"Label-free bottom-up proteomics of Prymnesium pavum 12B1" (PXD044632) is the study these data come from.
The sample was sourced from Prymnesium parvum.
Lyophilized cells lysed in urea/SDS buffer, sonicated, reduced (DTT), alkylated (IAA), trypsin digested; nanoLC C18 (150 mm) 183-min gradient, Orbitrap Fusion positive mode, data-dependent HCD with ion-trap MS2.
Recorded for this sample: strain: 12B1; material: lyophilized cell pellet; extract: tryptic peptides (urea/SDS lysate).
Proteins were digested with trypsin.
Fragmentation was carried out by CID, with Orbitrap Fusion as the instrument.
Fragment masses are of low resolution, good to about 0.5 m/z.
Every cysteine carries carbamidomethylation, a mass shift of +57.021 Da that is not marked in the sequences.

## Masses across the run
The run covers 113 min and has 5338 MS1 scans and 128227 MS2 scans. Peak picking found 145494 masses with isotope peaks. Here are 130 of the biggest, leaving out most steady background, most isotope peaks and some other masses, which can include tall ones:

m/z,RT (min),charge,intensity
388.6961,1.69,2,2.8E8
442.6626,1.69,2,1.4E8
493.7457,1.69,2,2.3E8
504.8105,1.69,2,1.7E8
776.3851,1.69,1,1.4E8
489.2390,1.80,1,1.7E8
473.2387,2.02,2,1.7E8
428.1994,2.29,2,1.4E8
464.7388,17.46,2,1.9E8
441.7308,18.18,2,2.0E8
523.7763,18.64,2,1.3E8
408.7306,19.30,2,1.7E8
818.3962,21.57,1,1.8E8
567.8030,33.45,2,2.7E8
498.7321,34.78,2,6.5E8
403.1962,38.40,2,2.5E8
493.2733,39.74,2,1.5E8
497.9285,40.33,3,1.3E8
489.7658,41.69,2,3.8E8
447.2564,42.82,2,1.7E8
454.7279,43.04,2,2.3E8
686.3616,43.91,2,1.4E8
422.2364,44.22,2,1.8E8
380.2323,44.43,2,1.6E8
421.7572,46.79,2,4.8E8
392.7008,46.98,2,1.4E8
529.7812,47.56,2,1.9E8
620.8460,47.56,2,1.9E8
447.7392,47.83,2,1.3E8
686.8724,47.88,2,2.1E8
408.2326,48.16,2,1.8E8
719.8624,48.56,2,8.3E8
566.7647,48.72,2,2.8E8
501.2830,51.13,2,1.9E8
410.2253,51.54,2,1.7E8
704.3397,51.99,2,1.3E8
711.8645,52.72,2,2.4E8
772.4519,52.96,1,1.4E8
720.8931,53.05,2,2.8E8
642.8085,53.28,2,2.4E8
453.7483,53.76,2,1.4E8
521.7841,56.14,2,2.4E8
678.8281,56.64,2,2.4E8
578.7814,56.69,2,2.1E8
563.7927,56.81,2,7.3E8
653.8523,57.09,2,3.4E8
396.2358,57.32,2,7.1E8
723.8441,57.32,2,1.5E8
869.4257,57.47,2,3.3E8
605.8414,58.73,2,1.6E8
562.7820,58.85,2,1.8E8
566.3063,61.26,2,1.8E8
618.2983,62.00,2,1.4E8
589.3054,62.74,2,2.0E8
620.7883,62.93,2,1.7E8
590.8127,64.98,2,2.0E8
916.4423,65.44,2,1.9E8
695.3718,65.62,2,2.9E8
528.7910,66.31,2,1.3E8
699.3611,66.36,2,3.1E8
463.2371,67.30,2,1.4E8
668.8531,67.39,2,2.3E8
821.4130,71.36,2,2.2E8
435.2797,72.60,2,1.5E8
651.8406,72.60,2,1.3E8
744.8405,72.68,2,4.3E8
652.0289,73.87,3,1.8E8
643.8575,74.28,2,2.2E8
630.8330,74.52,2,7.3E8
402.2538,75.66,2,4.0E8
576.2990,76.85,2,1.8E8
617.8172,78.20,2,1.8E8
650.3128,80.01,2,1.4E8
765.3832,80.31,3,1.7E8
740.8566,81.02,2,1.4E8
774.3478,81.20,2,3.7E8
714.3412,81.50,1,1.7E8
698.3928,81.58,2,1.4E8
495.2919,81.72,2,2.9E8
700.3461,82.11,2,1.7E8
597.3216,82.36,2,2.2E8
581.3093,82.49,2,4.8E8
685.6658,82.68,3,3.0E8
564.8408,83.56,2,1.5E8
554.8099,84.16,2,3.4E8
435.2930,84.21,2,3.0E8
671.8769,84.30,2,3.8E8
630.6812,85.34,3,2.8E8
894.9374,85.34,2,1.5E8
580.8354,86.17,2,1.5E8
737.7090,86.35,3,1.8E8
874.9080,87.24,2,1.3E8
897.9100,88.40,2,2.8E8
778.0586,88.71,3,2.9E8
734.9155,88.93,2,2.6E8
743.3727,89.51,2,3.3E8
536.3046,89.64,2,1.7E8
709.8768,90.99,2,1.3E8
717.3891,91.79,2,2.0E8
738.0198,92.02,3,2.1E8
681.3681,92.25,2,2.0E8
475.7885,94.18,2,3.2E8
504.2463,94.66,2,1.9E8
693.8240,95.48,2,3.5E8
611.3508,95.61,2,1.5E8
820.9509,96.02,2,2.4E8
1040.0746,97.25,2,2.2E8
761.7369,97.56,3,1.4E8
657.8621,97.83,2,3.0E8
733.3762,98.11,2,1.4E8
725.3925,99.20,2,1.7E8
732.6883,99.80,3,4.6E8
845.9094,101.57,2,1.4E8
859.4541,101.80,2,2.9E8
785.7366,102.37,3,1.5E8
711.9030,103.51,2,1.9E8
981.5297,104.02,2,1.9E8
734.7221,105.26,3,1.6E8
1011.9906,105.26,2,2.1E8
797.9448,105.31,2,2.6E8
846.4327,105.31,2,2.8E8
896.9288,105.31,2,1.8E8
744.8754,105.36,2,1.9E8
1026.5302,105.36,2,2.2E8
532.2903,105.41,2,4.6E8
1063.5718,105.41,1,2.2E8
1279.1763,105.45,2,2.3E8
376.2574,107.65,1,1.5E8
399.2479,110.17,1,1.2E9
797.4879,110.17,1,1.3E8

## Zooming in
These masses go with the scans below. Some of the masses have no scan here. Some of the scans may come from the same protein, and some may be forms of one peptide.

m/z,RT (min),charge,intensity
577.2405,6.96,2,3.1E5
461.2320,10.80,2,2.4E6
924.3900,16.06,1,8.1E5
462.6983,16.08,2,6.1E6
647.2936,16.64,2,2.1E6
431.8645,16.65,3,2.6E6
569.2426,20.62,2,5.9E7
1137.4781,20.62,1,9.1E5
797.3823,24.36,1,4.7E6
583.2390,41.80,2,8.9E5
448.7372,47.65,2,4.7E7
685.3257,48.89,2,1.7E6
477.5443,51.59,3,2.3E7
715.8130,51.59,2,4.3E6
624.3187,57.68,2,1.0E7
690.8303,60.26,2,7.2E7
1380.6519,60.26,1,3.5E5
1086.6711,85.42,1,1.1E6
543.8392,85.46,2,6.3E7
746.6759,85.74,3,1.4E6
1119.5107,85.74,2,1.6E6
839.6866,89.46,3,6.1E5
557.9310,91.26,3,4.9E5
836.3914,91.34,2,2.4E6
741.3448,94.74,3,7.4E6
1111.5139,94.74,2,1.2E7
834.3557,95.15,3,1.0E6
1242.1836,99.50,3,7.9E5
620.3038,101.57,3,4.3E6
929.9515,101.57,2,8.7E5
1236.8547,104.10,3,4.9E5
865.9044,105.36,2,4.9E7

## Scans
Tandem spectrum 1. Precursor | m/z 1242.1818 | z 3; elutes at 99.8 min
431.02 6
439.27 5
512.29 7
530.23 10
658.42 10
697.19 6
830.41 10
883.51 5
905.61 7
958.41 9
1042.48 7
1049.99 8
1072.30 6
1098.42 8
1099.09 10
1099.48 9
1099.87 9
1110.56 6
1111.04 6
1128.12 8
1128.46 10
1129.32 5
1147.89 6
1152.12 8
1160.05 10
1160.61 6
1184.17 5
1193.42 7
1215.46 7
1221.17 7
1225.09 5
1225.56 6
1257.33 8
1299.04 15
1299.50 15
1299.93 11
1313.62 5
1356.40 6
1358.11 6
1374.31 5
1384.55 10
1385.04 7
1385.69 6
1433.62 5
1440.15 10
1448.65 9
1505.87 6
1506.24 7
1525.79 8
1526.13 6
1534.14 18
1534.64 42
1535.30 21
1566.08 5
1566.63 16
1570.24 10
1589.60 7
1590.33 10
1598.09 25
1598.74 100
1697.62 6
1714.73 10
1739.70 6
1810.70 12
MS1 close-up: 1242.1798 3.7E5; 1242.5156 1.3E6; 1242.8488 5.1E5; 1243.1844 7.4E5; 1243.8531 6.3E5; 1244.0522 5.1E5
Assignments: 431.02 [b4] | 512.29 [b5-H2O] | 530.23 [b5] | 658.42 [b7] | 830.41 [b9] | 905.61 [y15 2+] | 958.41 [b10 or b19 2+] | 1099.09 [y30 3+] | 1110.56 [b12-H2O] | 1128.46 [b12] | 1129.32 [b12 iso1] | 1152.12 [y20 2+] | 1225.56 [y21 2+] | 1299.04 [y22 2+] | 1384.55 [y24 2+] | 1433.62 [y12-NH3] | 1505.87 [y26 2+] | 1534.14 [y27 2+] | 1598.09 [y29 2+] | 1739.70 [b32 2+] | 1810.70 [y33-NH3 2+ or y33-H2O 2+]
Possible peptides:
1. SDLDVGAGDQGIM[Oxidation]FGYASDETENCM[Oxidation]PLTHMMATK [0.25]
2. SDLDVGAGDQGIM[Oxidation]FGYASDETENCMPLTHM[Oxidation]MATK [0.15]
3. SDLDVGAGDQGIM[Oxidation]FGYASDETENCMPLTHMM[Oxidation]ATK [0.15]
4. SDLDVGAGDQGIMFGYASDETENCM[Oxidation]PLTHM[Oxidation]MATK [0.10]
The peaks do not settle the modification site.

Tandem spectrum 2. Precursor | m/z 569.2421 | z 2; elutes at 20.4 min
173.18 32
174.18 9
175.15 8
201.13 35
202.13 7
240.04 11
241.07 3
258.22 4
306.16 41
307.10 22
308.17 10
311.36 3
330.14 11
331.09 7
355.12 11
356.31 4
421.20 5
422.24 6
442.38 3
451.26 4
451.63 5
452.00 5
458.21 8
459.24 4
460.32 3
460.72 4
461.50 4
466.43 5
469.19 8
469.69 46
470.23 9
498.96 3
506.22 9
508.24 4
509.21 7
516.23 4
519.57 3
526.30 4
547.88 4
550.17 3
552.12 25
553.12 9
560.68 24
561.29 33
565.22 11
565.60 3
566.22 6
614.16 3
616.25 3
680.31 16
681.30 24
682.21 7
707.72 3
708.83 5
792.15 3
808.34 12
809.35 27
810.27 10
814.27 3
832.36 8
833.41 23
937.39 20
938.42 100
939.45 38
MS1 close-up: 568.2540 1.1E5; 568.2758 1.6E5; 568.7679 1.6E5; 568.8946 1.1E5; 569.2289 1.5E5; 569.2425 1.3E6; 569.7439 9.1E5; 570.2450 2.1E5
Assignments: 173.18 [a2] | 175.15 [y1] | 201.13 [b2] | 306.16 [y2] | 330.14 [b3] | 421.20 [y3] | 458.21 [b4] | 469.19 [y8 2+] | 508.24 [y4] | 565.22 [y5] | 680.31 [y6] | 808.34 [y7] | 814.27 [b8-H2O] | 832.36 [b8] | 937.39 [y8]
Possible peptides:
1. TVEQDGSDMR [0.99]

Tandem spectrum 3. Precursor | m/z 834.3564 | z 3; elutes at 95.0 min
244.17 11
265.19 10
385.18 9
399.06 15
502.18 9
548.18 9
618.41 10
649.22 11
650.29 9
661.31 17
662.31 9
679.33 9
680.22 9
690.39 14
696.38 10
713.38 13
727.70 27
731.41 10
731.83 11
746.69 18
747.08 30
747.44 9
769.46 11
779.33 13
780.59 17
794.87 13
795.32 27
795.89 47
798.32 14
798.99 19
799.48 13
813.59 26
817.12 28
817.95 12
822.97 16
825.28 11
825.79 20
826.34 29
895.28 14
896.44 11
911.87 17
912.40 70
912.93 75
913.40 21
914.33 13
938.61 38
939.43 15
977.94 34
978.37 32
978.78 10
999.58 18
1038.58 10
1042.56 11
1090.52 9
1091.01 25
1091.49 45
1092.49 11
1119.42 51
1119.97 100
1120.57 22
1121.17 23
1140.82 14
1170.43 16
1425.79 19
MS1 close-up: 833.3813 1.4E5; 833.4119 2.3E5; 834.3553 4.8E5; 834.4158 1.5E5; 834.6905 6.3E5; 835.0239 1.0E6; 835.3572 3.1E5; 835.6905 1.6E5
Assignments: 244.17 [y2-H2O] | 265.19 [b2] | 399.06 [y3] | 548.18 [b5] | 661.31 [b6-H2O] | 662.31 [b6-H2O iso1] | 679.33 [b6] | 746.69 [y12 2+ or y19 3+] | 795.32 [y13 2+] | 912.40 [y15 2+] | 938.61 [b16 2+] | 999.58 [y8] | 1090.52 [y18 2+] | 1119.42 [y19 2+]
Possible peptides:
1. YTGPEMYAPSM[Oxidation]EEMNELIHDK [0.75]
2. YTGPEMYAPSMEEM[Oxidation]NELIHDK [0.15]
The peaks do not settle the modification site.

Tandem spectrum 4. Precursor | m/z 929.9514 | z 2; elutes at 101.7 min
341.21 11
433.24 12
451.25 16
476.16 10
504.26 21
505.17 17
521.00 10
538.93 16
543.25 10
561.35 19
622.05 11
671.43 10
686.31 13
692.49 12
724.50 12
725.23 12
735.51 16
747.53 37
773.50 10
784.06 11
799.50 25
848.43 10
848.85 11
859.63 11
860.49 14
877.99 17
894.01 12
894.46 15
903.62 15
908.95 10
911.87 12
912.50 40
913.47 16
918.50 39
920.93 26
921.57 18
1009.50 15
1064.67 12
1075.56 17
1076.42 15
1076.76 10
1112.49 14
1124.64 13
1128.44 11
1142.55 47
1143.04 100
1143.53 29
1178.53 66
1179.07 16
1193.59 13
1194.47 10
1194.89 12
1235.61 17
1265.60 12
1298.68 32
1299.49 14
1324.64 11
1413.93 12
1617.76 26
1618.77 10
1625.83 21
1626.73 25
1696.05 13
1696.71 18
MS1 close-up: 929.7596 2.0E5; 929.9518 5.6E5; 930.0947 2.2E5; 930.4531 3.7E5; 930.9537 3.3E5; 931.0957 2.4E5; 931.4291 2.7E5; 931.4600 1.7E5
Assignments: 543.25 [b5-H2O] | 561.35 [b5] | 735.51 [y7] | 894.46 [b8] | 920.93 [parent-H2O 2+] | 1009.50 [b9] | 1064.67 [y10] | 1124.64 [b10] | 1193.59 [y11-H2O] | 1194.47 [y11-H2O iso1] | 1298.68 [y12] | 1299.49 [y12 iso1] | 1324.64 [b12] | 1617.76 [y15] | 1618.77 [y15 iso1] | 1625.83 [b15] | 1626.73 [b15 iso1]
Possible peptides:
1. KIGFDSFVDDLSSVDSK [0.99]

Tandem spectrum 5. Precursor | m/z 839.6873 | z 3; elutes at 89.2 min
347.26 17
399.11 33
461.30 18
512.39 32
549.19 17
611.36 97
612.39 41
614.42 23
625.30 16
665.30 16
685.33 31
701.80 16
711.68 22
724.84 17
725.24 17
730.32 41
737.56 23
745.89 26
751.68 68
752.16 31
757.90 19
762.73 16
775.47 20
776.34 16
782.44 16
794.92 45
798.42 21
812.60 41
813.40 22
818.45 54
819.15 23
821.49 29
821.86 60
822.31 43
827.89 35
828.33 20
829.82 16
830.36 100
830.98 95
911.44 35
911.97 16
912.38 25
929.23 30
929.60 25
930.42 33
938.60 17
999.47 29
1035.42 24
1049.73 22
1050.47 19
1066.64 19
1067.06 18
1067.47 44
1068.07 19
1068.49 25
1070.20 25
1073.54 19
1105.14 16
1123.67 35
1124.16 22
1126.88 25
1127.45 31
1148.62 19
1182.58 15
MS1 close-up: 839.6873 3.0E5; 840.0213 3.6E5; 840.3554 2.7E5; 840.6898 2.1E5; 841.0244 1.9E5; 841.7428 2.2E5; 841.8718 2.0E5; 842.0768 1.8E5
Assignments: 399.11 [y3] | 512.39 [y4] | 625.30 [y5] | 751.68 [y19 3+] | 794.92 [y13 2+] | 830.36 [y14 2+] | 911.97 [y15 2+] | 929.23 [b8] | 999.47 [y8] | 1127.45 [y19 2+]
Possible peptides:
1. YTGPEM[Oxidation]YAPSM[Oxidation]EEMNELIHDK [0.75]
2. YTGPEM[Oxidation]YAPSMEEM[Oxidation]NELIHDK [0.20]
The peaks do not settle the modification site.

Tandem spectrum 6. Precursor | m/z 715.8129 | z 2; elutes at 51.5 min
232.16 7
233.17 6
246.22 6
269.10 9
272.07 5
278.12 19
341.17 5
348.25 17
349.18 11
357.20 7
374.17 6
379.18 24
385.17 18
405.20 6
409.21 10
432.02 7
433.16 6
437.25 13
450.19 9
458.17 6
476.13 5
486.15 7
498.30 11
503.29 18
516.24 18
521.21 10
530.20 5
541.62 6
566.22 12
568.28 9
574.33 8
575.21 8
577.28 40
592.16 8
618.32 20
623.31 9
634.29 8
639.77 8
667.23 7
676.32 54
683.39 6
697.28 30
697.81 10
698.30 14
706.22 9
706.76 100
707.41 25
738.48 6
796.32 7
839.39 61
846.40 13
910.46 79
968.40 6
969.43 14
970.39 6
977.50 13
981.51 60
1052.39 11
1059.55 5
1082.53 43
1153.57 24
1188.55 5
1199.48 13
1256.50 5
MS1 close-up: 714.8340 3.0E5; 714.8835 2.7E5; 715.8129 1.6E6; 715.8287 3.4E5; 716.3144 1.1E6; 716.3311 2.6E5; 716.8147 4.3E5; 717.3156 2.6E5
Assignments: 232.16 [y2] | 278.12 [b2] | 349.18 [b3] | 379.18 [y3] | 450.19 [b4] | 498.30 [y4-H2O] | 503.29 [b5-H2O] | 516.24 [y4] | 521.21 [b5] | 568.28 [y10-H2O 2+] | 574.33 [b6-H2O] | 577.28 [y10 2+] | 592.16 [b6] | 634.29 [y11 2+] | 676.32 [y5] | 706.76 [parent-H2O 2+] | 738.48 [b7-NH3] | 839.39 [y6] | 910.46 [y7] | 981.51 [y8] | 1052.39 [b9] | 1082.53 [y9] | 1153.57 [y10] | 1199.48 [b10] | 1256.50 [b11]
Possible peptides:
1. YNATAAYCHFGR [0.99]

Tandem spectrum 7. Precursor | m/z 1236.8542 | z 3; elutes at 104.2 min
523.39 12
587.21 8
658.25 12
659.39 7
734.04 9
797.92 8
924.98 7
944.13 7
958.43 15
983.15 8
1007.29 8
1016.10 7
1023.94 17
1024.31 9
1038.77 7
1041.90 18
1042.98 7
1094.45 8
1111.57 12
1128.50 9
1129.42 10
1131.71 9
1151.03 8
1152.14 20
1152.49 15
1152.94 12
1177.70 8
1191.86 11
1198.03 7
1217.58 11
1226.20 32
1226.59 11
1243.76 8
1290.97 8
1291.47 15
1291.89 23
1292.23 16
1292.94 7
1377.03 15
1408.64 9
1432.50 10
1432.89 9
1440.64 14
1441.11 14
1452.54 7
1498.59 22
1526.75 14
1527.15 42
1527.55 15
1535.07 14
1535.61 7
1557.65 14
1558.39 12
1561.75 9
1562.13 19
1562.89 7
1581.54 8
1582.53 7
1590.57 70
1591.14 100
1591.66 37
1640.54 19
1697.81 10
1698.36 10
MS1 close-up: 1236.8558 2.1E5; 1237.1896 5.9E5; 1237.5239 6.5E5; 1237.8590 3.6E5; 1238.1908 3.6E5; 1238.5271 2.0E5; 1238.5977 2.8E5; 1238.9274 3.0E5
Assignments: 523.39 [y9 2+] | 587.21 [b6] | 658.25 [b7] | 958.43 [b10] | 1041.90 [y18 2+] | 1111.57 [b12-NH3] | 1128.50 [b12] | 1152.14 [y20 2+] | 1291.47 [y22 2+] | 1562.13 [y28 2+] | 1590.57 [y29 2+] | 1697.81 [b17]
Possible peptides:
1. SDLDVGAGDQGIMFGYASDETENCMPLTHMM[Oxidation]ATK [0.35]
2. SDLDVGAGDQGIMFGYASDETENCMPLTHM[Oxidation]MATK [0.35]
3. SDLDVGAGDQGIMFGYASDETENCM[Oxidation]PLTHMMATK [0.15]
The peaks do not settle the modification site.

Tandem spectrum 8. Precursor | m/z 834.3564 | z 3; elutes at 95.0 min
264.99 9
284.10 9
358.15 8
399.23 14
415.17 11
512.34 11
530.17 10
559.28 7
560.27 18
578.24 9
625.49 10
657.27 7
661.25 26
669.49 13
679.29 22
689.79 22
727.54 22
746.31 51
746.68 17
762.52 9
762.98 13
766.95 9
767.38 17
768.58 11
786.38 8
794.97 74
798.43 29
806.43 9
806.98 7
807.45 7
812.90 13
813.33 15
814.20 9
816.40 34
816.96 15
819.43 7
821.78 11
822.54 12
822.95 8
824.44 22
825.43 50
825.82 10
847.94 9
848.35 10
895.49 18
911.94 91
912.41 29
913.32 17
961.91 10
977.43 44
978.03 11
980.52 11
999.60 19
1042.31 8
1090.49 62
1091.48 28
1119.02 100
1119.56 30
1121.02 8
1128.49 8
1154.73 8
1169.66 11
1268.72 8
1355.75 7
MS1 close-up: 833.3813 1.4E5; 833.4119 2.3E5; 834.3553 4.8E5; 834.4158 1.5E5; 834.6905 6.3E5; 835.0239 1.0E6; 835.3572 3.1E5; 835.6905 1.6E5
Assignments: 264.99 [b2] | 399.23 [y3] | 512.34 [y4] | 625.49 [y5] | 661.25 [b6-H2O] | 679.29 [b6] | 727.54 [y18 3+] | 746.31 [y12 2+] | 794.97 [y13 2+] | 911.94 [y15 2+] | 977.43 [y16 2+] | 999.60 [y8] | 1042.31 [y17 2+] | 1090.49 [y18 2+] | 1119.02 [y19 2+] | 1128.49 [y9]
Possible peptides:
1. YTGPEMYAPSM[Oxidation]EEMNELIHDK [0.95]

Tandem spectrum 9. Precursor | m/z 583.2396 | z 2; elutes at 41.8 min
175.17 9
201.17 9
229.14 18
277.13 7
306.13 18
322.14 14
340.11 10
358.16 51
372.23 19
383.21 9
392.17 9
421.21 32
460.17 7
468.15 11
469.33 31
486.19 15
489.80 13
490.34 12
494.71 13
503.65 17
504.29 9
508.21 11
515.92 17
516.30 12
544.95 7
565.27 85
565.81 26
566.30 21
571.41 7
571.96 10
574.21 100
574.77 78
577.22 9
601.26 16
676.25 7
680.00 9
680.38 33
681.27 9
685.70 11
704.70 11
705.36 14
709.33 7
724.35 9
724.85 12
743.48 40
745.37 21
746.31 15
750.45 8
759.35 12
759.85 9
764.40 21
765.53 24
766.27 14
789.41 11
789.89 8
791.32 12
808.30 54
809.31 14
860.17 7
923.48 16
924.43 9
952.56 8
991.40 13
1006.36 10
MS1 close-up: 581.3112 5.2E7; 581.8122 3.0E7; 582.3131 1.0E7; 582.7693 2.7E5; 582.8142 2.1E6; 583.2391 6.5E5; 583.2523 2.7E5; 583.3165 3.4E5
Relative to scan 2, the neutral mass is about 27.99 Da heavier. The peaks in common include that scan's y1, y2, y3, y4, y5, y6, y7 and y8 2+. Moved by the same mass: that scan's b2 to 229.14, b3 to 358.16, b4 to 486.19, b8 to 860.17.
Assignments: 175.17 [y1] | 201.17 [a2] | 229.14 [b2] | 306.13 [y2] | 340.11 [b3-H2O] | 358.16 [b3] | 421.21 [y3] | 460.17 [y8-H2O 2+] | 468.15 [b4-H2O] | 469.33 [y8 2+] | 486.19 [b4] | 508.21 [y4] | 565.27 [y5] | 574.21 [parent-H2O 2+] | 601.26 [b5] | 680.38 [y6] | 681.27 [y6 iso1] | 745.37 [b7] | 791.32 [y7-NH3] | 808.30 [y7] | 809.31 [y7 iso1] | 860.17 [b8] | 991.40 [b9]
Possible peptides:
1. [Formyl]-TVEQDGSDMR [0.90]

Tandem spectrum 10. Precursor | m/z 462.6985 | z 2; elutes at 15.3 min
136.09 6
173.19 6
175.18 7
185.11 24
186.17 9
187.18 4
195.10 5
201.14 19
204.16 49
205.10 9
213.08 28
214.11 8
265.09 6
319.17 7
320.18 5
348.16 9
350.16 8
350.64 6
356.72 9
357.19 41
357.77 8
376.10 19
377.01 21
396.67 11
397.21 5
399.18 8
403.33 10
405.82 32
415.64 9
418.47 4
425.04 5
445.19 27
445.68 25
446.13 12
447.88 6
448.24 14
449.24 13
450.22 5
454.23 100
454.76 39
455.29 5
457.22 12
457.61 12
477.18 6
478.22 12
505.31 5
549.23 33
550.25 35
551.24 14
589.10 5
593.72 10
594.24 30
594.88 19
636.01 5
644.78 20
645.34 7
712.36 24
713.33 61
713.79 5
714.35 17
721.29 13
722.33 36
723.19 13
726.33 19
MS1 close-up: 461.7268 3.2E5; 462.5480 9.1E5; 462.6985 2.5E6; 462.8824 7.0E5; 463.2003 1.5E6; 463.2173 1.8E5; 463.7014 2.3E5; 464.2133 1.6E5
Assignments: 136.09 [imm Y] | 185.11 [a2] | 195.10 [b2-H2O] | 204.16 [y2] | 213.08 [b2] | 319.17 [y3] | 348.16 [a3] | 356.72 [y6 2+] | 376.10 [b3] | 448.24 [y4] | 477.18 [b4] | 549.23 [y5] | 712.36 [y6] | 721.29 [b6]
Possible peptides:
1. DPYTEDGK [0.99]

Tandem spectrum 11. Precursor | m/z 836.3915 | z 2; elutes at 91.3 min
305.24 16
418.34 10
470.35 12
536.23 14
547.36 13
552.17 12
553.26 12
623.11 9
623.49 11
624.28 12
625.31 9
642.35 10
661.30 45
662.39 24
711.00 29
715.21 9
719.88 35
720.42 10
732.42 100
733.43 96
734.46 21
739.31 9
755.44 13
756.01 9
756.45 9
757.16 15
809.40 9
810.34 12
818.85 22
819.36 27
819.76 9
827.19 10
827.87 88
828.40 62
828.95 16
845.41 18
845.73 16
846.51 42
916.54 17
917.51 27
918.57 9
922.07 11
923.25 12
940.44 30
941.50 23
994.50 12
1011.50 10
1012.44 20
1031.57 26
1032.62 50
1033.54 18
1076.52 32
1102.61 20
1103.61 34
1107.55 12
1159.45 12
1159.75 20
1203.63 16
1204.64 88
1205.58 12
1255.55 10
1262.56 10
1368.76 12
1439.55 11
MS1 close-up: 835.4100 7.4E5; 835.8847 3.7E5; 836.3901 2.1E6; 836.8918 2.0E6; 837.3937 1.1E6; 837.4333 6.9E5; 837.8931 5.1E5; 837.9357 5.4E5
Assignments: 305.24 [y3] | 418.34 [y4] | 547.36 [y5] | 661.30 [y6] | 662.39 [y6 iso1] | 732.42 [y7] | 809.40 [b8-H2O] | 827.87 [parent-H2O 2+] | 845.41 [y8] | 916.54 [y9] | 940.44 [b9] | 941.50 [b9 iso1] | 1011.50 [b10] | 1031.57 [y10] | 1102.61 [y11] | 1107.55 [b11-H2O] | 1203.63 [y12]
Possible peptides:
1. YASM[Oxidation]TADAIANELASK [0.99]

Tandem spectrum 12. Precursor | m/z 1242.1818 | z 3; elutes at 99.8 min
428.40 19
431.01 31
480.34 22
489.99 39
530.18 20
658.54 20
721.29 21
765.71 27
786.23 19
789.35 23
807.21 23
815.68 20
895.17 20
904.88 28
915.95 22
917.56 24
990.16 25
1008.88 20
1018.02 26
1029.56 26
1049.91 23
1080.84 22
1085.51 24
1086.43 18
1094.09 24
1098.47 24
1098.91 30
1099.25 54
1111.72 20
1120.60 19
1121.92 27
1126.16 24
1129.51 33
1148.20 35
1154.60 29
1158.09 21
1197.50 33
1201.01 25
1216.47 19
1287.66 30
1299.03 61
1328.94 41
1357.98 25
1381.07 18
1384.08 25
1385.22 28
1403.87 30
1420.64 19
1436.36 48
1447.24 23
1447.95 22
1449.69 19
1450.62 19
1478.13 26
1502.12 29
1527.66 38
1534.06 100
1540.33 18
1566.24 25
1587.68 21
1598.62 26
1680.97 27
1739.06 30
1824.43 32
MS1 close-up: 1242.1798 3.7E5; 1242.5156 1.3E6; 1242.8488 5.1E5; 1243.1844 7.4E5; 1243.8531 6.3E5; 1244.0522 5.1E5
Assignments: 431.01 [b4] | 530.18 [b5] | 1029.56 [y9] | 1099.25 [y30 3+] | 1299.03 [y22 2+] | 1384.08 [y24 2+] | 1447.95 [y25 2+] | 1450.62 [y12] | 1534.06 [y27 2+] | 1598.62 [y29 2+] | 1680.97 [y14] | 1739.06 [b32 2+]
Possible peptides:
1. SDLDVGAGDQGIM[Oxidation]FGYASDETENCM[Oxidation]PLTHMMATK [0.45]
2. SDLDVGAGDQGIMFGYASDETENCM[Oxidation]PLTHM[Oxidation]MATK [0.10]
3. SDLDVGAGDQGIMFGYASDETENCM[Oxidation]PLTHMM[Oxidation]ATK [0.10]
4. SDLDVGAGDQGIMFGYASDETENCMPLTHM[Oxidation]M[Oxidation]ATK [0.10]
The peaks do not settle the modification site.

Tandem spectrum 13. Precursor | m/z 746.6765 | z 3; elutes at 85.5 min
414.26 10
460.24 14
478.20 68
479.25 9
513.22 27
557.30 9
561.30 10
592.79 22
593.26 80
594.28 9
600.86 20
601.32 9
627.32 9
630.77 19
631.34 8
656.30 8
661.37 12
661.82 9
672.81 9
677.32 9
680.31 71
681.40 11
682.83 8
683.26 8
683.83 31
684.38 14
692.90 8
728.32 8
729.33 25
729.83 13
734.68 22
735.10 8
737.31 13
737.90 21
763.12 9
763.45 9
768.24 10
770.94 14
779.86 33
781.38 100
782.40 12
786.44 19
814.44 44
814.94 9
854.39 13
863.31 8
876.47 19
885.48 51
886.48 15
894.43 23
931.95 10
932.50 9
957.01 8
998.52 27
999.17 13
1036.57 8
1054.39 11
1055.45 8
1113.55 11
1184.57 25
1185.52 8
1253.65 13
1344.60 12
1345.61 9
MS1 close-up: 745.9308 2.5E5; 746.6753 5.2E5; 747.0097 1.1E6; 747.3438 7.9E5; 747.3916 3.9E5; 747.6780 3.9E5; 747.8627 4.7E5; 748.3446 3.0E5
Assignments: 414.26 [b4] | 460.24 [y4-H2O] | 478.20 [y4] | 479.25 [y4 iso1] | 513.22 [b5] | 557.30 [b11 2+] | 592.79 [b12 2+] | 593.26 [y5] | 594.28 [y5 iso1] | 672.81 [b13 2+] | 677.32 [y12 2+] | 680.31 [y6] | 681.40 [y6 iso1] | 729.33 [b14 2+] | 770.94 [b15-H2O 2+] | 779.86 [b15 2+] | 781.38 [y7] | 782.40 [y7 iso1] | 786.44 [b8] | 814.44 [b16-H2O 2+] | 863.31 [y16 2+] | 885.48 [b9] | 886.48 [b9 iso1] | 894.43 [y8] | 998.52 [b10] | 1054.39 [y9] | 1055.45 [y9 iso1] | 1113.55 [b11] | 1184.57 [b12] | 1185.52 [b12 iso1] | 1344.60 [b13] | 1345.61 [b13 iso1]
Possible peptides:
1. VADQVSDAVLDACLTSDPM[Oxidation]SK [0.99]

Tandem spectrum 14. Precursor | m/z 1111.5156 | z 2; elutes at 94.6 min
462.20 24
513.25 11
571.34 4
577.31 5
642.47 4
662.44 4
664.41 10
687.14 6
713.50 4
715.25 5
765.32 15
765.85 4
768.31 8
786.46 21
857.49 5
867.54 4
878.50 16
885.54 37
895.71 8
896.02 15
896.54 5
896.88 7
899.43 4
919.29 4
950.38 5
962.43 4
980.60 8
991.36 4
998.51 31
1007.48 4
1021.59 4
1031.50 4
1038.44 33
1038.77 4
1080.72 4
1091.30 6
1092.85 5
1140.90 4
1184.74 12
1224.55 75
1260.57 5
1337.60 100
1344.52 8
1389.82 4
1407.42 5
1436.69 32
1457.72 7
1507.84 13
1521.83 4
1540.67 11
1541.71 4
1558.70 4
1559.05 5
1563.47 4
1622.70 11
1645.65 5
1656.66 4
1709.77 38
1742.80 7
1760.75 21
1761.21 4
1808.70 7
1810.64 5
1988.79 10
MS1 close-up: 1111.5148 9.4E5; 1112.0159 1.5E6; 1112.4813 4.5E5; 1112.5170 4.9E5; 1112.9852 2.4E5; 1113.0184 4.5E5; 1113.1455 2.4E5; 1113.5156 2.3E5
Compared with scan 13, the neutral mass is about 15.99 Da lighter. Recurring here: scan 13's b5, b8, b9, b10, b12 and b13. Moved by the same mass: scan 13's y4 to 462.20, y5 to 577.31, y6 to 664.41, y7 to 765.32, y8 to 878.50.
Assignments: 462.20 [y4] | 513.25 [b5] | 577.31 [y5] | 664.41 [y6] | 715.25 [b7] | 765.32 [y7] | 768.31 [b8-H2O] | 786.46 [b8] | 857.49 [a9] | 867.54 [b9-H2O] | 878.50 [y8] | 885.54 [b9] | 896.02 [y17-H2O 2+] | 980.60 [b10-H2O] | 998.51 [b10] | 1038.44 [y9] | 1184.74 [b12] | 1224.55 [y11] | 1337.60 [y12] | 1344.52 [b13] | 1436.69 [y13] | 1457.72 [b14] | 1507.84 [y14] | 1540.67 [b15-H2O] | 1558.70 [b15] | 1622.70 [y15] | 1645.65 [b16] | 1709.77 [y16] | 1742.80 [b17-H2O] | 1760.75 [b17] | 1808.70 [y17] | 1988.79 [b19]
Possible peptides:
1. VADQVSDAVLDACLTSDPMSK [0.99]

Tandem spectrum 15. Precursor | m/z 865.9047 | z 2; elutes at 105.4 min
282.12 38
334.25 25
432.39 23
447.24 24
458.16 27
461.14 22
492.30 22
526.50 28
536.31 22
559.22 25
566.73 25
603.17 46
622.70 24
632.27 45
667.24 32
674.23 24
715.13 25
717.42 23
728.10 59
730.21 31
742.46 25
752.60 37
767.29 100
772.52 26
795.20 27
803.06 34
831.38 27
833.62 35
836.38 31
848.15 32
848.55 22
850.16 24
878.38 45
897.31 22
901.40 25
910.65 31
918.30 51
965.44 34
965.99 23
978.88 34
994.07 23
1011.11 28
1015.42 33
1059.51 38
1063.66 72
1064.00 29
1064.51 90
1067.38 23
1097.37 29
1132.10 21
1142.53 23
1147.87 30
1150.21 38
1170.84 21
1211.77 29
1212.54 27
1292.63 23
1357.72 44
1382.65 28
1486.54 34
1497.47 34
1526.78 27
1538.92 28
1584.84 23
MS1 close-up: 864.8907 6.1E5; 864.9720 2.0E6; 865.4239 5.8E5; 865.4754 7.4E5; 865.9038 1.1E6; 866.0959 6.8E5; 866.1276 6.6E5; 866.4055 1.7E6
Assignments: 492.30 [a5] | 667.24 [b6] | 717.42 [y7-H2O] | 850.16 [y8] | 965.44 [y9] | 1064.51 [y10] | 1211.77 [y11] | 1382.65 [b13] | 1497.47 [b14] | 1584.84 [b15]
Possible peptides:
1. IGFDSFVDDLSSVDSK [0.99]

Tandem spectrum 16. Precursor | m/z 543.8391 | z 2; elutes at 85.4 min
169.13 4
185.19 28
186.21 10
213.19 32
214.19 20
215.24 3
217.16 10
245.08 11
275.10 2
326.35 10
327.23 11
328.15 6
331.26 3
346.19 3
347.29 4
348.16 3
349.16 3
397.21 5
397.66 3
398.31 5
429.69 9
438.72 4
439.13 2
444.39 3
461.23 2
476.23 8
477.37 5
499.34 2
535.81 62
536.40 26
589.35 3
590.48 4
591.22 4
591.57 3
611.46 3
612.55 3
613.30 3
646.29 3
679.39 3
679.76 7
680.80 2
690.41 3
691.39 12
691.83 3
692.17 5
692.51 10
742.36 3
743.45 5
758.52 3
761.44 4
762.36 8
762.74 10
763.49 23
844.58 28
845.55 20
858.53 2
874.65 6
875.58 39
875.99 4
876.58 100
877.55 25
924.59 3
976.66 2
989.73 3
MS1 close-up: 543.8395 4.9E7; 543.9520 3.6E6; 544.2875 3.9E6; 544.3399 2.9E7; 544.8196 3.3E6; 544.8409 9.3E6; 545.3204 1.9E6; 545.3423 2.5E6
Assignments: 185.19 [a2] | 213.19 [b2] | 326.35 [b3] | 347.29 [y3] | 397.21 [b4] | 476.23 [y4] | 535.81 [parent-NH3 2+] | 589.35 [y5] | 611.46 [b6] | 690.41 [y6] | 743.45 [y7-H2O] | 761.44 [y7] | 874.65 [y8]
Possible peptides:
1. VILATLESIK [0.99]

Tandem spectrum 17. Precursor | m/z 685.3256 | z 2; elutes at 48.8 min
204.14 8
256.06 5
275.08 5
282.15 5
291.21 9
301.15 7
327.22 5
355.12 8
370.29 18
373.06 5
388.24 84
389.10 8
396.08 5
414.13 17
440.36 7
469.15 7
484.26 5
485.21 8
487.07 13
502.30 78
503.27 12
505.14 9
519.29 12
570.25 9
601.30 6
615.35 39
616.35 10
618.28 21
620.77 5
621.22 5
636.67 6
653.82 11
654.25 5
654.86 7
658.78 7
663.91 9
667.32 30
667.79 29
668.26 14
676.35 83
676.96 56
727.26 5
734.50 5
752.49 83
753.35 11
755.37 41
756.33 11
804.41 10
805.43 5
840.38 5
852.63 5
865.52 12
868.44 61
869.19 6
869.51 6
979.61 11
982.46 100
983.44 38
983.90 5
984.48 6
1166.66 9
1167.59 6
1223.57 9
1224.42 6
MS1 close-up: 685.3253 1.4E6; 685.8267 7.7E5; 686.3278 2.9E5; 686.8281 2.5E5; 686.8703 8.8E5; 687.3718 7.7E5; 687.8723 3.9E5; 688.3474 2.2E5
Assignments: 204.14 [y2] | 291.21 [y3] | 370.29 [y4-H2O] | 373.06 [b3-H2O] | 388.24 [y4] | 389.10 [y4 iso1] | 484.26 [y5-H2O] | 485.21 [y5-NH3] | 487.07 [b4-H2O] | 502.30 [y5] | 503.27 [y5 iso1] | 505.14 [b4] | 570.25 [y10 2+] | 601.30 [b5-NH3] | 615.35 [y6] | 616.35 [y6 iso1] | 618.28 [b5] | 620.77 [y11 2+] | 676.35 [parent-H2O 2+] | 727.26 [a6] | 734.50 [y7-H2O] | 752.49 [y7] | 753.35 [y7 iso1] | 755.37 [b6] | 756.33 [b6 iso1] | 840.38 [a7] | 865.52 [y8] | 868.44 [b7] | 979.61 [y9] | 982.46 [b8] | 983.44 [b8 iso1] | 1166.66 [b10] | 1167.59 [b10 iso1] | 1223.57 [b11] | 1224.42 [b11 iso1]
Possible peptides:
1. [Formyl]-TTCNLHINPSGK [0.90]

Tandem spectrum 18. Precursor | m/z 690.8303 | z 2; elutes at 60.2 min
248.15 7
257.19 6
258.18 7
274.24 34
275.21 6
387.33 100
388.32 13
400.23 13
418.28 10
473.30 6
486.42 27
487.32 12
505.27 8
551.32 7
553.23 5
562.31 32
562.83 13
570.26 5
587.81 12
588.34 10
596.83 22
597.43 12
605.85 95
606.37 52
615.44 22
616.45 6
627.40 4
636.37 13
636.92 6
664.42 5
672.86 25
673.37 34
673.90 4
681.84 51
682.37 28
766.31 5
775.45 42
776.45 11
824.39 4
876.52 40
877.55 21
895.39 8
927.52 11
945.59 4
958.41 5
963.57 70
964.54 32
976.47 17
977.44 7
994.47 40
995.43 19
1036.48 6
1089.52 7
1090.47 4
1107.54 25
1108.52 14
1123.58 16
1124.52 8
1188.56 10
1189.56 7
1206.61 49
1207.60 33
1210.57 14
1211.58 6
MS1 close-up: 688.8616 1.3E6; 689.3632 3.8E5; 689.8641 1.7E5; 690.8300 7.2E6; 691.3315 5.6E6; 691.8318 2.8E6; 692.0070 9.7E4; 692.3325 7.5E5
Assignments: 257.19 [y2-NH3] | 258.18 [b3] | 274.24 [y2] | 387.33 [y3] | 400.23 [b4-H2O] | 418.28 [b4] | 473.30 [y8-H2O 2+] | 486.42 [y4] | 505.27 [b5] | 562.31 [y9 2+] | 588.34 [b6-H2O] | 596.83 [y10-H2O 2+] | 597.43 [y5-H2O] | 605.85 [y10 2+] | 615.44 [y5] | 616.45 [y5 iso1] | 681.84 [parent-H2O 2+] | 766.31 [b7] | 775.45 [y6] | 776.45 [y6 iso1] | 876.52 [y7] | 877.55 [y7 iso1] | 895.39 [b8] | 945.59 [y8-H2O] | 963.57 [y8] | 964.54 [y8 iso1] | 976.47 [b9-H2O] | 994.47 [b9] | 995.43 [b9 iso1] | 1089.52 [b10-H2O] | 1090.47 [b10-H2O iso1] | 1107.54 [b10] | 1108.52 [b10 iso1] | 1123.58 [y9] | 1124.52 [y9 iso1] | 1188.56 [b11-H2O] | 1189.56 [b11-H2O iso1] | 1206.61 [b11] | 1207.60 [b11 iso1] | 1210.57 [y10] | 1211.58 [y10 iso1]
Possible peptides:
1. GLSCSTCEVLVR [0.99]

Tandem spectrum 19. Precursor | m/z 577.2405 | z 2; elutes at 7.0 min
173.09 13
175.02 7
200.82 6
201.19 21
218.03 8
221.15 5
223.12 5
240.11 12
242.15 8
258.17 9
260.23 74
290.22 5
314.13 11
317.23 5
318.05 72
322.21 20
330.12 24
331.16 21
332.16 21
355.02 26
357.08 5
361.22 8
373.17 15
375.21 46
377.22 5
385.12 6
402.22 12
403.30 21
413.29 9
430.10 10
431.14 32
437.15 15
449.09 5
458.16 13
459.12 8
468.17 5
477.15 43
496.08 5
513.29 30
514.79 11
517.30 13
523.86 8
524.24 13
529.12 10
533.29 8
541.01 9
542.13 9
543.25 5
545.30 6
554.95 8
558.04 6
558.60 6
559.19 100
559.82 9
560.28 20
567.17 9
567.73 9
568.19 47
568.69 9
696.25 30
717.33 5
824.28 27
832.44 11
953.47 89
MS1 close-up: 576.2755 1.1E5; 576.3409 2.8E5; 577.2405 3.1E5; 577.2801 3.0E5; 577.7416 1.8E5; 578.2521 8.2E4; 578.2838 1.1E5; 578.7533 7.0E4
Relative to scan 2, this peptide measures about 16.00 Da heavier. Recurring here: that scan's b2, b3, b4, b8 and y1. Shifted by that mass: that scan's y2 to 322.21, y3 to 437.15, y4 to 524.24, y6 to 696.25, y7 to 824.28.
Assignments: 173.09 [a2] | 175.02 [y1] | 201.19 [b2] | 322.21 [y2] | 330.12 [b3] | 437.15 [y3] | 458.16 [b4] | 468.17 [y8-H2O 2+] | 477.15 [y8 2+] | 524.24 [y4] | 545.30 [a5] | 568.19 [parent-H2O 2+] | 696.25 [y6] | 717.33 [b7] | 824.28 [y7] | 832.44 [b8] | 953.47 [y8]
Possible peptides:
1. TVEQDGSDM[Oxidation]R [0.99]

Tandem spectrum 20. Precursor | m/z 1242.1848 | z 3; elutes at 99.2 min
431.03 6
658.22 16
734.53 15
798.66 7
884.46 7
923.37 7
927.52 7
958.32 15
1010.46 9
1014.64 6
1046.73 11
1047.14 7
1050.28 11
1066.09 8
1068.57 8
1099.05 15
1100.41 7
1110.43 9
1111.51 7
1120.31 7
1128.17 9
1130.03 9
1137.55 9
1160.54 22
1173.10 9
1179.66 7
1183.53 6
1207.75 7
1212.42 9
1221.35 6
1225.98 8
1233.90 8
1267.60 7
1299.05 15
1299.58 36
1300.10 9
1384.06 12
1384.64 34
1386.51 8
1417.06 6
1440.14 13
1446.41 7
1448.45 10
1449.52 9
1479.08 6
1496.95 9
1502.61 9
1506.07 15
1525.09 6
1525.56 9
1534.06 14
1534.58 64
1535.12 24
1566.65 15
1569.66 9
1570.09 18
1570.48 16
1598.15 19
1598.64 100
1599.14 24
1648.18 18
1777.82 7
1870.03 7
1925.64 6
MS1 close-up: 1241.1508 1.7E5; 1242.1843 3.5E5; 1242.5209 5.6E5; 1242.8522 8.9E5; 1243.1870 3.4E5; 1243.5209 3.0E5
Assignments: 431.03 [b4] | 658.22 [b7] | 923.37 [y24 3+] | 958.32 [b10] | 1046.73 [y28 3+] | 1050.28 [y18 2+] | 1099.05 [y30 3+] | 1100.41 [a12] | 1110.43 [b12-H2O] | 1130.03 [b22 2+] | 1233.90 [y21 2+] | 1299.05 [y22 2+] | 1384.06 [y24 2+] | 1446.41 [b15-NH3] | 1448.45 [y12-H2O or y25 2+] | 1506.07 [y26 2+] | 1525.09 [y27-H2O 2+] | 1534.58 [y27 2+] | 1570.09 [y28 2+] | 1598.64 [y29 2+] | 1648.18 [y30 2+]
Possible peptides:
1. SDLDVGAGDQGIMFGYASDETENCM[Oxidation]PLTHMM[Oxidation]ATK [0.40]
2. SDLDVGAGDQGIMFGYASDETENCM[Oxidation]PLTHM[Oxidation]MATK [0.35]
3. SDLDVGAGDQGIMFGYASDETENCMPLTHM[Oxidation]M[Oxidation]ATK [0.10]
The peaks do not settle the modification site.

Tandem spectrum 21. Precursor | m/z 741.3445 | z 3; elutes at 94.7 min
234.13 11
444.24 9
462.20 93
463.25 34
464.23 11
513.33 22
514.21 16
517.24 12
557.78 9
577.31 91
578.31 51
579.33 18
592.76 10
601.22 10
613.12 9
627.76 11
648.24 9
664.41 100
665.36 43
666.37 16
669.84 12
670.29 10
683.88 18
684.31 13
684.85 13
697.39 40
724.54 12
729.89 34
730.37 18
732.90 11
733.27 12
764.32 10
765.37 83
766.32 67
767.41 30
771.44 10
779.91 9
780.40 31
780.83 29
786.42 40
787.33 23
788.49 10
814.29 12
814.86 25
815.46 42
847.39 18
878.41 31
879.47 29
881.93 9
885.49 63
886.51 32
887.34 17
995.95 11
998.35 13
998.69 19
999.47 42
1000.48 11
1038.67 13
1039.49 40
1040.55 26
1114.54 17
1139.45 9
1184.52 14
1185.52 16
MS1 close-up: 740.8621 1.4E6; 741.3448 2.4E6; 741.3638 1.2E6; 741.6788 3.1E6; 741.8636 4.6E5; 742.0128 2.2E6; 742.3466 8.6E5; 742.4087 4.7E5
Same neutral mass as scan 14, in a different charge state and at about the same time. The peaks in common include scan 14's b9, b10, b12, y4, y5, y6, y7 and y8.
Assignments: 234.13 [y2] | 444.24 [y4-H2O] | 462.20 [y4] | 463.25 [y4 iso1] | 513.33 [b5] | 577.31 [y5] | 592.76 [b12 2+] | 613.12 [y11 2+] | 664.41 [y6] | 665.36 [y6 iso1] | 697.39 [b7-H2O] | 765.37 [y7] | 779.91 [b15 2+] | 786.42 [b8] | 787.33 [b8 iso1] | 878.41 [y8] | 885.49 [b9] | 886.51 [b9 iso1] | 998.69 [b10] | 1038.67 [b20 2+] | 1184.52 [b12]
Possible peptides:
1. VADQVSDAVLDACLTSDPMSK [0.99]

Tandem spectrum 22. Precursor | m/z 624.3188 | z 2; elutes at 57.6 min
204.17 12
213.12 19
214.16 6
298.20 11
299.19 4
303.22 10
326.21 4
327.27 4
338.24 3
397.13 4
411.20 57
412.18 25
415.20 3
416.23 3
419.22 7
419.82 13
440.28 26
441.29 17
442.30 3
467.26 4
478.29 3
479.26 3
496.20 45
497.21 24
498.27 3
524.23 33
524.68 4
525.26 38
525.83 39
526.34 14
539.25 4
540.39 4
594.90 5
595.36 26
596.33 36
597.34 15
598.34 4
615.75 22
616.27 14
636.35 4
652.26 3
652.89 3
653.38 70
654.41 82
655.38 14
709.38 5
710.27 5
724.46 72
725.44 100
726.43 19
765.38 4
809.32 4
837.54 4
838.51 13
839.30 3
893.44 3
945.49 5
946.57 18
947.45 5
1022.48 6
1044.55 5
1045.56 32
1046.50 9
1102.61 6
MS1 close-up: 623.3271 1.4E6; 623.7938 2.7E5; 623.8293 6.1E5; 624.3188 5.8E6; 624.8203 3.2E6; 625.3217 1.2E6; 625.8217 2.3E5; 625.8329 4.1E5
Assignments: 204.17 [y2] | 303.22 [y3] | 327.27 [y7 2+] | 411.20 [b4] | 419.22 [y9 2+] | 440.28 [y4] | 524.23 [b5] | 525.26 [y11 2+] | 539.25 [y5] | 595.36 [b6] | 596.33 [y6] | 597.34 [y6 iso1] | 636.35 [y7-NH3] | 652.26 [b7] | 653.38 [y7] | 709.38 [b8] | 724.46 [y8] | 837.54 [y9] | 945.49 [b10] | 1044.55 [b11]
Possible peptides:
1. [Gln->pyro-Glu]-QSPDIAGGVHVGK [0.99]

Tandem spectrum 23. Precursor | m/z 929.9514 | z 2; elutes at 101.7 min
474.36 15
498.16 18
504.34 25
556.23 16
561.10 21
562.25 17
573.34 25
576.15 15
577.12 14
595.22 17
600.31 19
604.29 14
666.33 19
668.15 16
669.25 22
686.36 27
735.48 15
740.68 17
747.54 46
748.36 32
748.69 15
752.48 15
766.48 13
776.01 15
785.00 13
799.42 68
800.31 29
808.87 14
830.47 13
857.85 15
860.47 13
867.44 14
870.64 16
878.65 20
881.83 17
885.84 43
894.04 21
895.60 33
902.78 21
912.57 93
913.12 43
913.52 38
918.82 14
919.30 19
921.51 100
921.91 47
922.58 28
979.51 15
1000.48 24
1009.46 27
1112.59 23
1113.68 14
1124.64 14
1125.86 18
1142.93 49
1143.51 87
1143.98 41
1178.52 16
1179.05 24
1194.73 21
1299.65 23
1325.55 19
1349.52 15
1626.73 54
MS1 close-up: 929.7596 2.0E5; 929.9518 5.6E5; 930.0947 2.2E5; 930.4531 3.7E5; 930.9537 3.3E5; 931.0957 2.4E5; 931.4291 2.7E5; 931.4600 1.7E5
The same precursor as scan 4 and at about the same time. The peaks in common include scan 4's b5, b9, b10 and y7.
Assignments: 561.10 [b5] | 604.29 [y6-H2O] | 735.48 [y7] | 921.91 [parent-NH3 2+] | 1009.46 [b9] | 1124.64 [b10]
Possible peptides:
1. KIGFDSFVDDLSSVDSK [0.85]

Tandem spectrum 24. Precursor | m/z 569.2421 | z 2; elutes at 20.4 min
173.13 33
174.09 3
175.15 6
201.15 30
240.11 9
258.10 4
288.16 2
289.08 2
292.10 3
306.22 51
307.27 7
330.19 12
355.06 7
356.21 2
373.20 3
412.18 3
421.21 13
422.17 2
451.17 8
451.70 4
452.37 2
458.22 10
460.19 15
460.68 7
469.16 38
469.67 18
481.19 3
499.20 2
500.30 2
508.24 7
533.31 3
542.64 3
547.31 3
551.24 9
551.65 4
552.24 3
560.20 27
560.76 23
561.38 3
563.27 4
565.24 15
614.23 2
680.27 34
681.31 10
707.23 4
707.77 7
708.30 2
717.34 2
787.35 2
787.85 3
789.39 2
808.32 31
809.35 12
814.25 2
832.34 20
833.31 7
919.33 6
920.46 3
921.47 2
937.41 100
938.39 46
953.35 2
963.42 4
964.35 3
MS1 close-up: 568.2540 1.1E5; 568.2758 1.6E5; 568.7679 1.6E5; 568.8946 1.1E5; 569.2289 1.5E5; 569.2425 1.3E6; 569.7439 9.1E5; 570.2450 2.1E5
The same precursor as scan 2 and at about the same time. The peaks in common include scan 2's y2, y3, y4, y5, y6, y7, y8 and y8 2+.
Assignments: 173.13 [a2] | 175.15 [y1] | 201.15 [b2] | 288.16 [y2-H2O] | 306.22 [y2] | 330.19 [b3] | 421.21 [y3] | 422.17 [y3 iso1] | 458.22 [b4] | 460.19 [y8-H2O 2+] | 469.16 [y8 2+] | 508.24 [y4] | 547.31 [y5-H2O] | 560.20 [parent-H2O 2+] | 565.24 [y5] | 680.27 [y6] | 681.31 [y6 iso1] | 717.34 [b7] | 808.32 [y7] | 809.35 [y7 iso1] | 814.25 [b8-H2O] | 832.34 [b8] | 833.31 [b8 iso1] | 919.33 [y8-H2O] | 937.41 [y8] | 938.39 [y8 iso1] | 963.42 [b9] | 964.35 [b9 iso1]
Possible peptides:
1. TVEQDGSDMR [0.99]

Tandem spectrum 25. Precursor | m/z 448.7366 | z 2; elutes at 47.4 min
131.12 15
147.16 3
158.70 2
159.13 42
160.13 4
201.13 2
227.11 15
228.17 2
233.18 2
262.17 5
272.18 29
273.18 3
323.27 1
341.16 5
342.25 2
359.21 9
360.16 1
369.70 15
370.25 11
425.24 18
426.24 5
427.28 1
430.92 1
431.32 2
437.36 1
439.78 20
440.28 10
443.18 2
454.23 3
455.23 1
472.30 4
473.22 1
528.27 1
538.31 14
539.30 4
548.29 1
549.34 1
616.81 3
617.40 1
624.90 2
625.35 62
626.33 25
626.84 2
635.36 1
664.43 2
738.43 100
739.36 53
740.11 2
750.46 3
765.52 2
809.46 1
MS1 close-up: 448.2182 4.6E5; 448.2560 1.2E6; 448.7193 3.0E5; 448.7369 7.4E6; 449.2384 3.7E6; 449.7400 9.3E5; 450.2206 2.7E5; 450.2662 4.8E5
Assignments: 131.12 [a2] | 147.16 [y1] | 159.13 [b2] | 262.17 [y2] | 272.18 [b3] | 341.16 [b4-H2O] | 359.21 [b4] | 360.16 [b4 iso1] | 369.70 [y6 2+] | 425.24 [y3] | 426.24 [y3 iso1] | 439.78 [parent-H2O 2+] | 454.23 [b5-H2O] | 472.30 [b5] | 473.22 [b5 iso1] | 538.31 [y4] | 539.30 [y4 iso1] | 625.35 [y5] | 626.33 [y5 iso1] | 738.43 [y6] | 739.36 [y6 iso1] | 750.46 [b7]
Possible peptides:
1. SALSIYDK [0.99]

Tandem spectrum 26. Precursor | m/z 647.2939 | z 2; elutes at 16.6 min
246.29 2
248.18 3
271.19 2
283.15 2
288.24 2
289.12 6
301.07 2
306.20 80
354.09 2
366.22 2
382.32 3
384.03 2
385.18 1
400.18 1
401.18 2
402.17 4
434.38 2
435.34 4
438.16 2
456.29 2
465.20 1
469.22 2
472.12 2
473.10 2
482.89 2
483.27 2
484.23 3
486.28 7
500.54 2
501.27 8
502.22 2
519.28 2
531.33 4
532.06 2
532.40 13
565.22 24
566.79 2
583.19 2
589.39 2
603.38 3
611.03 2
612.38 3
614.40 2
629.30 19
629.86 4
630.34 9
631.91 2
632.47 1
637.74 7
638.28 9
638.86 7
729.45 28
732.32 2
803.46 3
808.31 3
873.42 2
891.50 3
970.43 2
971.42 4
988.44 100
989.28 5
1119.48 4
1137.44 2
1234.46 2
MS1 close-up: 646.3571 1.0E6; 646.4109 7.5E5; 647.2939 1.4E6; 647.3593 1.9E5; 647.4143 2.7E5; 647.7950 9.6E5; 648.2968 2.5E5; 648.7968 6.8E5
Compared with scan 2, the neutral mass is about 156.10 Da heavier. Shared peaks include scan 2's y2, y5 and y7. Moved by the same mass: that scan's b3 to 486.28 (b4 here), b4 to 614.40 (b5 here), b8 to 988.44 (b9 here).
Assignments: 283.15 [y5 2+] | 288.24 [y2-H2O] | 289.12 [y2-NH3] | 306.20 [y2] | 486.28 [b4] | 565.22 [y5] | 614.40 [b5] | 638.28 [parent-H2O 2+] | 729.45 [b6] | 808.31 [y7] | 873.42 [b8] | 971.42 [b9-NH3] | 988.44 [b9] | 989.28 [b9 iso1]
Possible peptides:
1. RTVEQDGSDMR [0.99]

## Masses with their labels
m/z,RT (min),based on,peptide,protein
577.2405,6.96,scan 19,TVEQDGSDM[Oxidation]R,methionine adenosyltransferase (A0AB34J5M7)
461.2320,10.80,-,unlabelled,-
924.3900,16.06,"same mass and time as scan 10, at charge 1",DPYTEDGK,methionine adenosyltransferase (A0AB34J5M7)
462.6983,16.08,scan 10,DPYTEDGK,methionine adenosyltransferase (A0AB34J5M7)
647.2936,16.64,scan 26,RTVEQDGSDMR,methionine adenosyltransferase (A0AB34J5M7)
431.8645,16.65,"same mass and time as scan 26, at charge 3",RTVEQDGSDMR,methionine adenosyltransferase (A0AB34J5M7)
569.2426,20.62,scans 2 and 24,TVEQDGSDMR,methionine adenosyltransferase (A0AB34J5M7)
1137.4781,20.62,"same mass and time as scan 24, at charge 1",TVEQDGSDMR,methionine adenosyltransferase (A0AB34J5M7)
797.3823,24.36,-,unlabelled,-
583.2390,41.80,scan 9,[Formyl]-TVEQDGSDMR,methionine adenosyltransferase (A0AB34J5M7)
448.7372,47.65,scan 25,SALSIYDK,methionine adenosyltransferase (A0AB34J5M7)
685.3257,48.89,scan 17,[Formyl]-TTCNLHINPSGK,methionine adenosyltransferase (A0AB34J5M7)
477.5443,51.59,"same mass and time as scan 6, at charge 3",YNATAAYCHFGR,methionine adenosyltransferase (A0AB34J5M7)
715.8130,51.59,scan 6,YNATAAYCHFGR,methionine adenosyltransferase (A0AB34J5M7)
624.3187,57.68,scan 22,[Gln->pyro-Glu]-QSPDIAGGVHVGK,methionine adenosyltransferase (A0AB34J5M7)
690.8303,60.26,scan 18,GLSCSTCEVLVR,methionine adenosyltransferase (A0AB34J5M7)
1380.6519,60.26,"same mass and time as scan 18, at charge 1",GLSCSTCEVLVR,methionine adenosyltransferase (A0AB34J5M7)
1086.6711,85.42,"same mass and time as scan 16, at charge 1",VILATLESIK,methionine adenosyltransferase (A0AB34J5M7)
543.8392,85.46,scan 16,VILATLESIK,methionine adenosyltransferase (A0AB34J5M7)
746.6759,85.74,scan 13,VADQVSDAVLDACLTSDPM[Oxidation]SK,methionine adenosyltransferase (A0AB34J5M7)
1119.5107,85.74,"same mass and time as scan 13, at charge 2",VADQVSDAVLDACLTSDPM[Oxidation]SK,methionine adenosyltransferase (A0AB34J5M7)
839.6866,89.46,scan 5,YTGPEM[Oxidation]YAPSM[Oxidation]EEMNELIHDK (site uncertain),methionine adenosyltransferase (A0AB34J5M7)
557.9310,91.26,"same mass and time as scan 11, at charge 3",YASM[Oxidation]TADAIANELASK,methionine adenosyltransferase (A0AB34J5M7)
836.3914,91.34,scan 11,YASM[Oxidation]TADAIANELASK,methionine adenosyltransferase (A0AB34J5M7)
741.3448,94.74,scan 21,VADQVSDAVLDACLTSDPMSK,methionine adenosyltransferase (A0AB34J5M7)
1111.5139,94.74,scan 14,VADQVSDAVLDACLTSDPMSK,methionine adenosyltransferase (A0AB34J5M7)
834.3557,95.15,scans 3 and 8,YTGPEMYAPSM[Oxidation]EEMNELIHDK,methionine adenosyltransferase (A0AB34J5M7)
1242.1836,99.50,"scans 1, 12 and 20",SDLDVGAGDQGIM[Oxidation]FGYASDETENCM[Oxidation]PLTHMMATK (only a guess),"methionine adenosyltransferase (A0AB34J5M7), if the peptide is right"
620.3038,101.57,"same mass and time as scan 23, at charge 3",KIGFDSFVDDLSSVDSK,methionine adenosyltransferase (A0AB34J5M7)
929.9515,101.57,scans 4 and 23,KIGFDSFVDDLSSVDSK,methionine adenosyltransferase (A0AB34J5M7)
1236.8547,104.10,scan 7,SDLDVGAGDQGIMFGYASDETENCMPLTHMM[Oxidation]ATK (site uncertain),methionine adenosyltransferase (A0AB34J5M7)
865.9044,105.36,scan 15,IGFDSFVDDLSSVDSK,methionine adenosyltransferase (A0AB34J5M7)

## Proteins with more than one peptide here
- Scans 2, 3, 4, 5, 6, 7, 8, 9, 10, 11, 13, 14, 15, 16, 17, 18, 19, 20, 21, 22, 23, 24, 25 and 26: 15 peptides of methionine adenosyltransferase (AB1Y20_005107, A0AB34J5M7). These scans cover residues 30-50, 86-114, 118-164, 223-233, 236-266, 272-291, 415-434 and 448-463 of its 473 residues. Scans 1 and 12 may belong here too.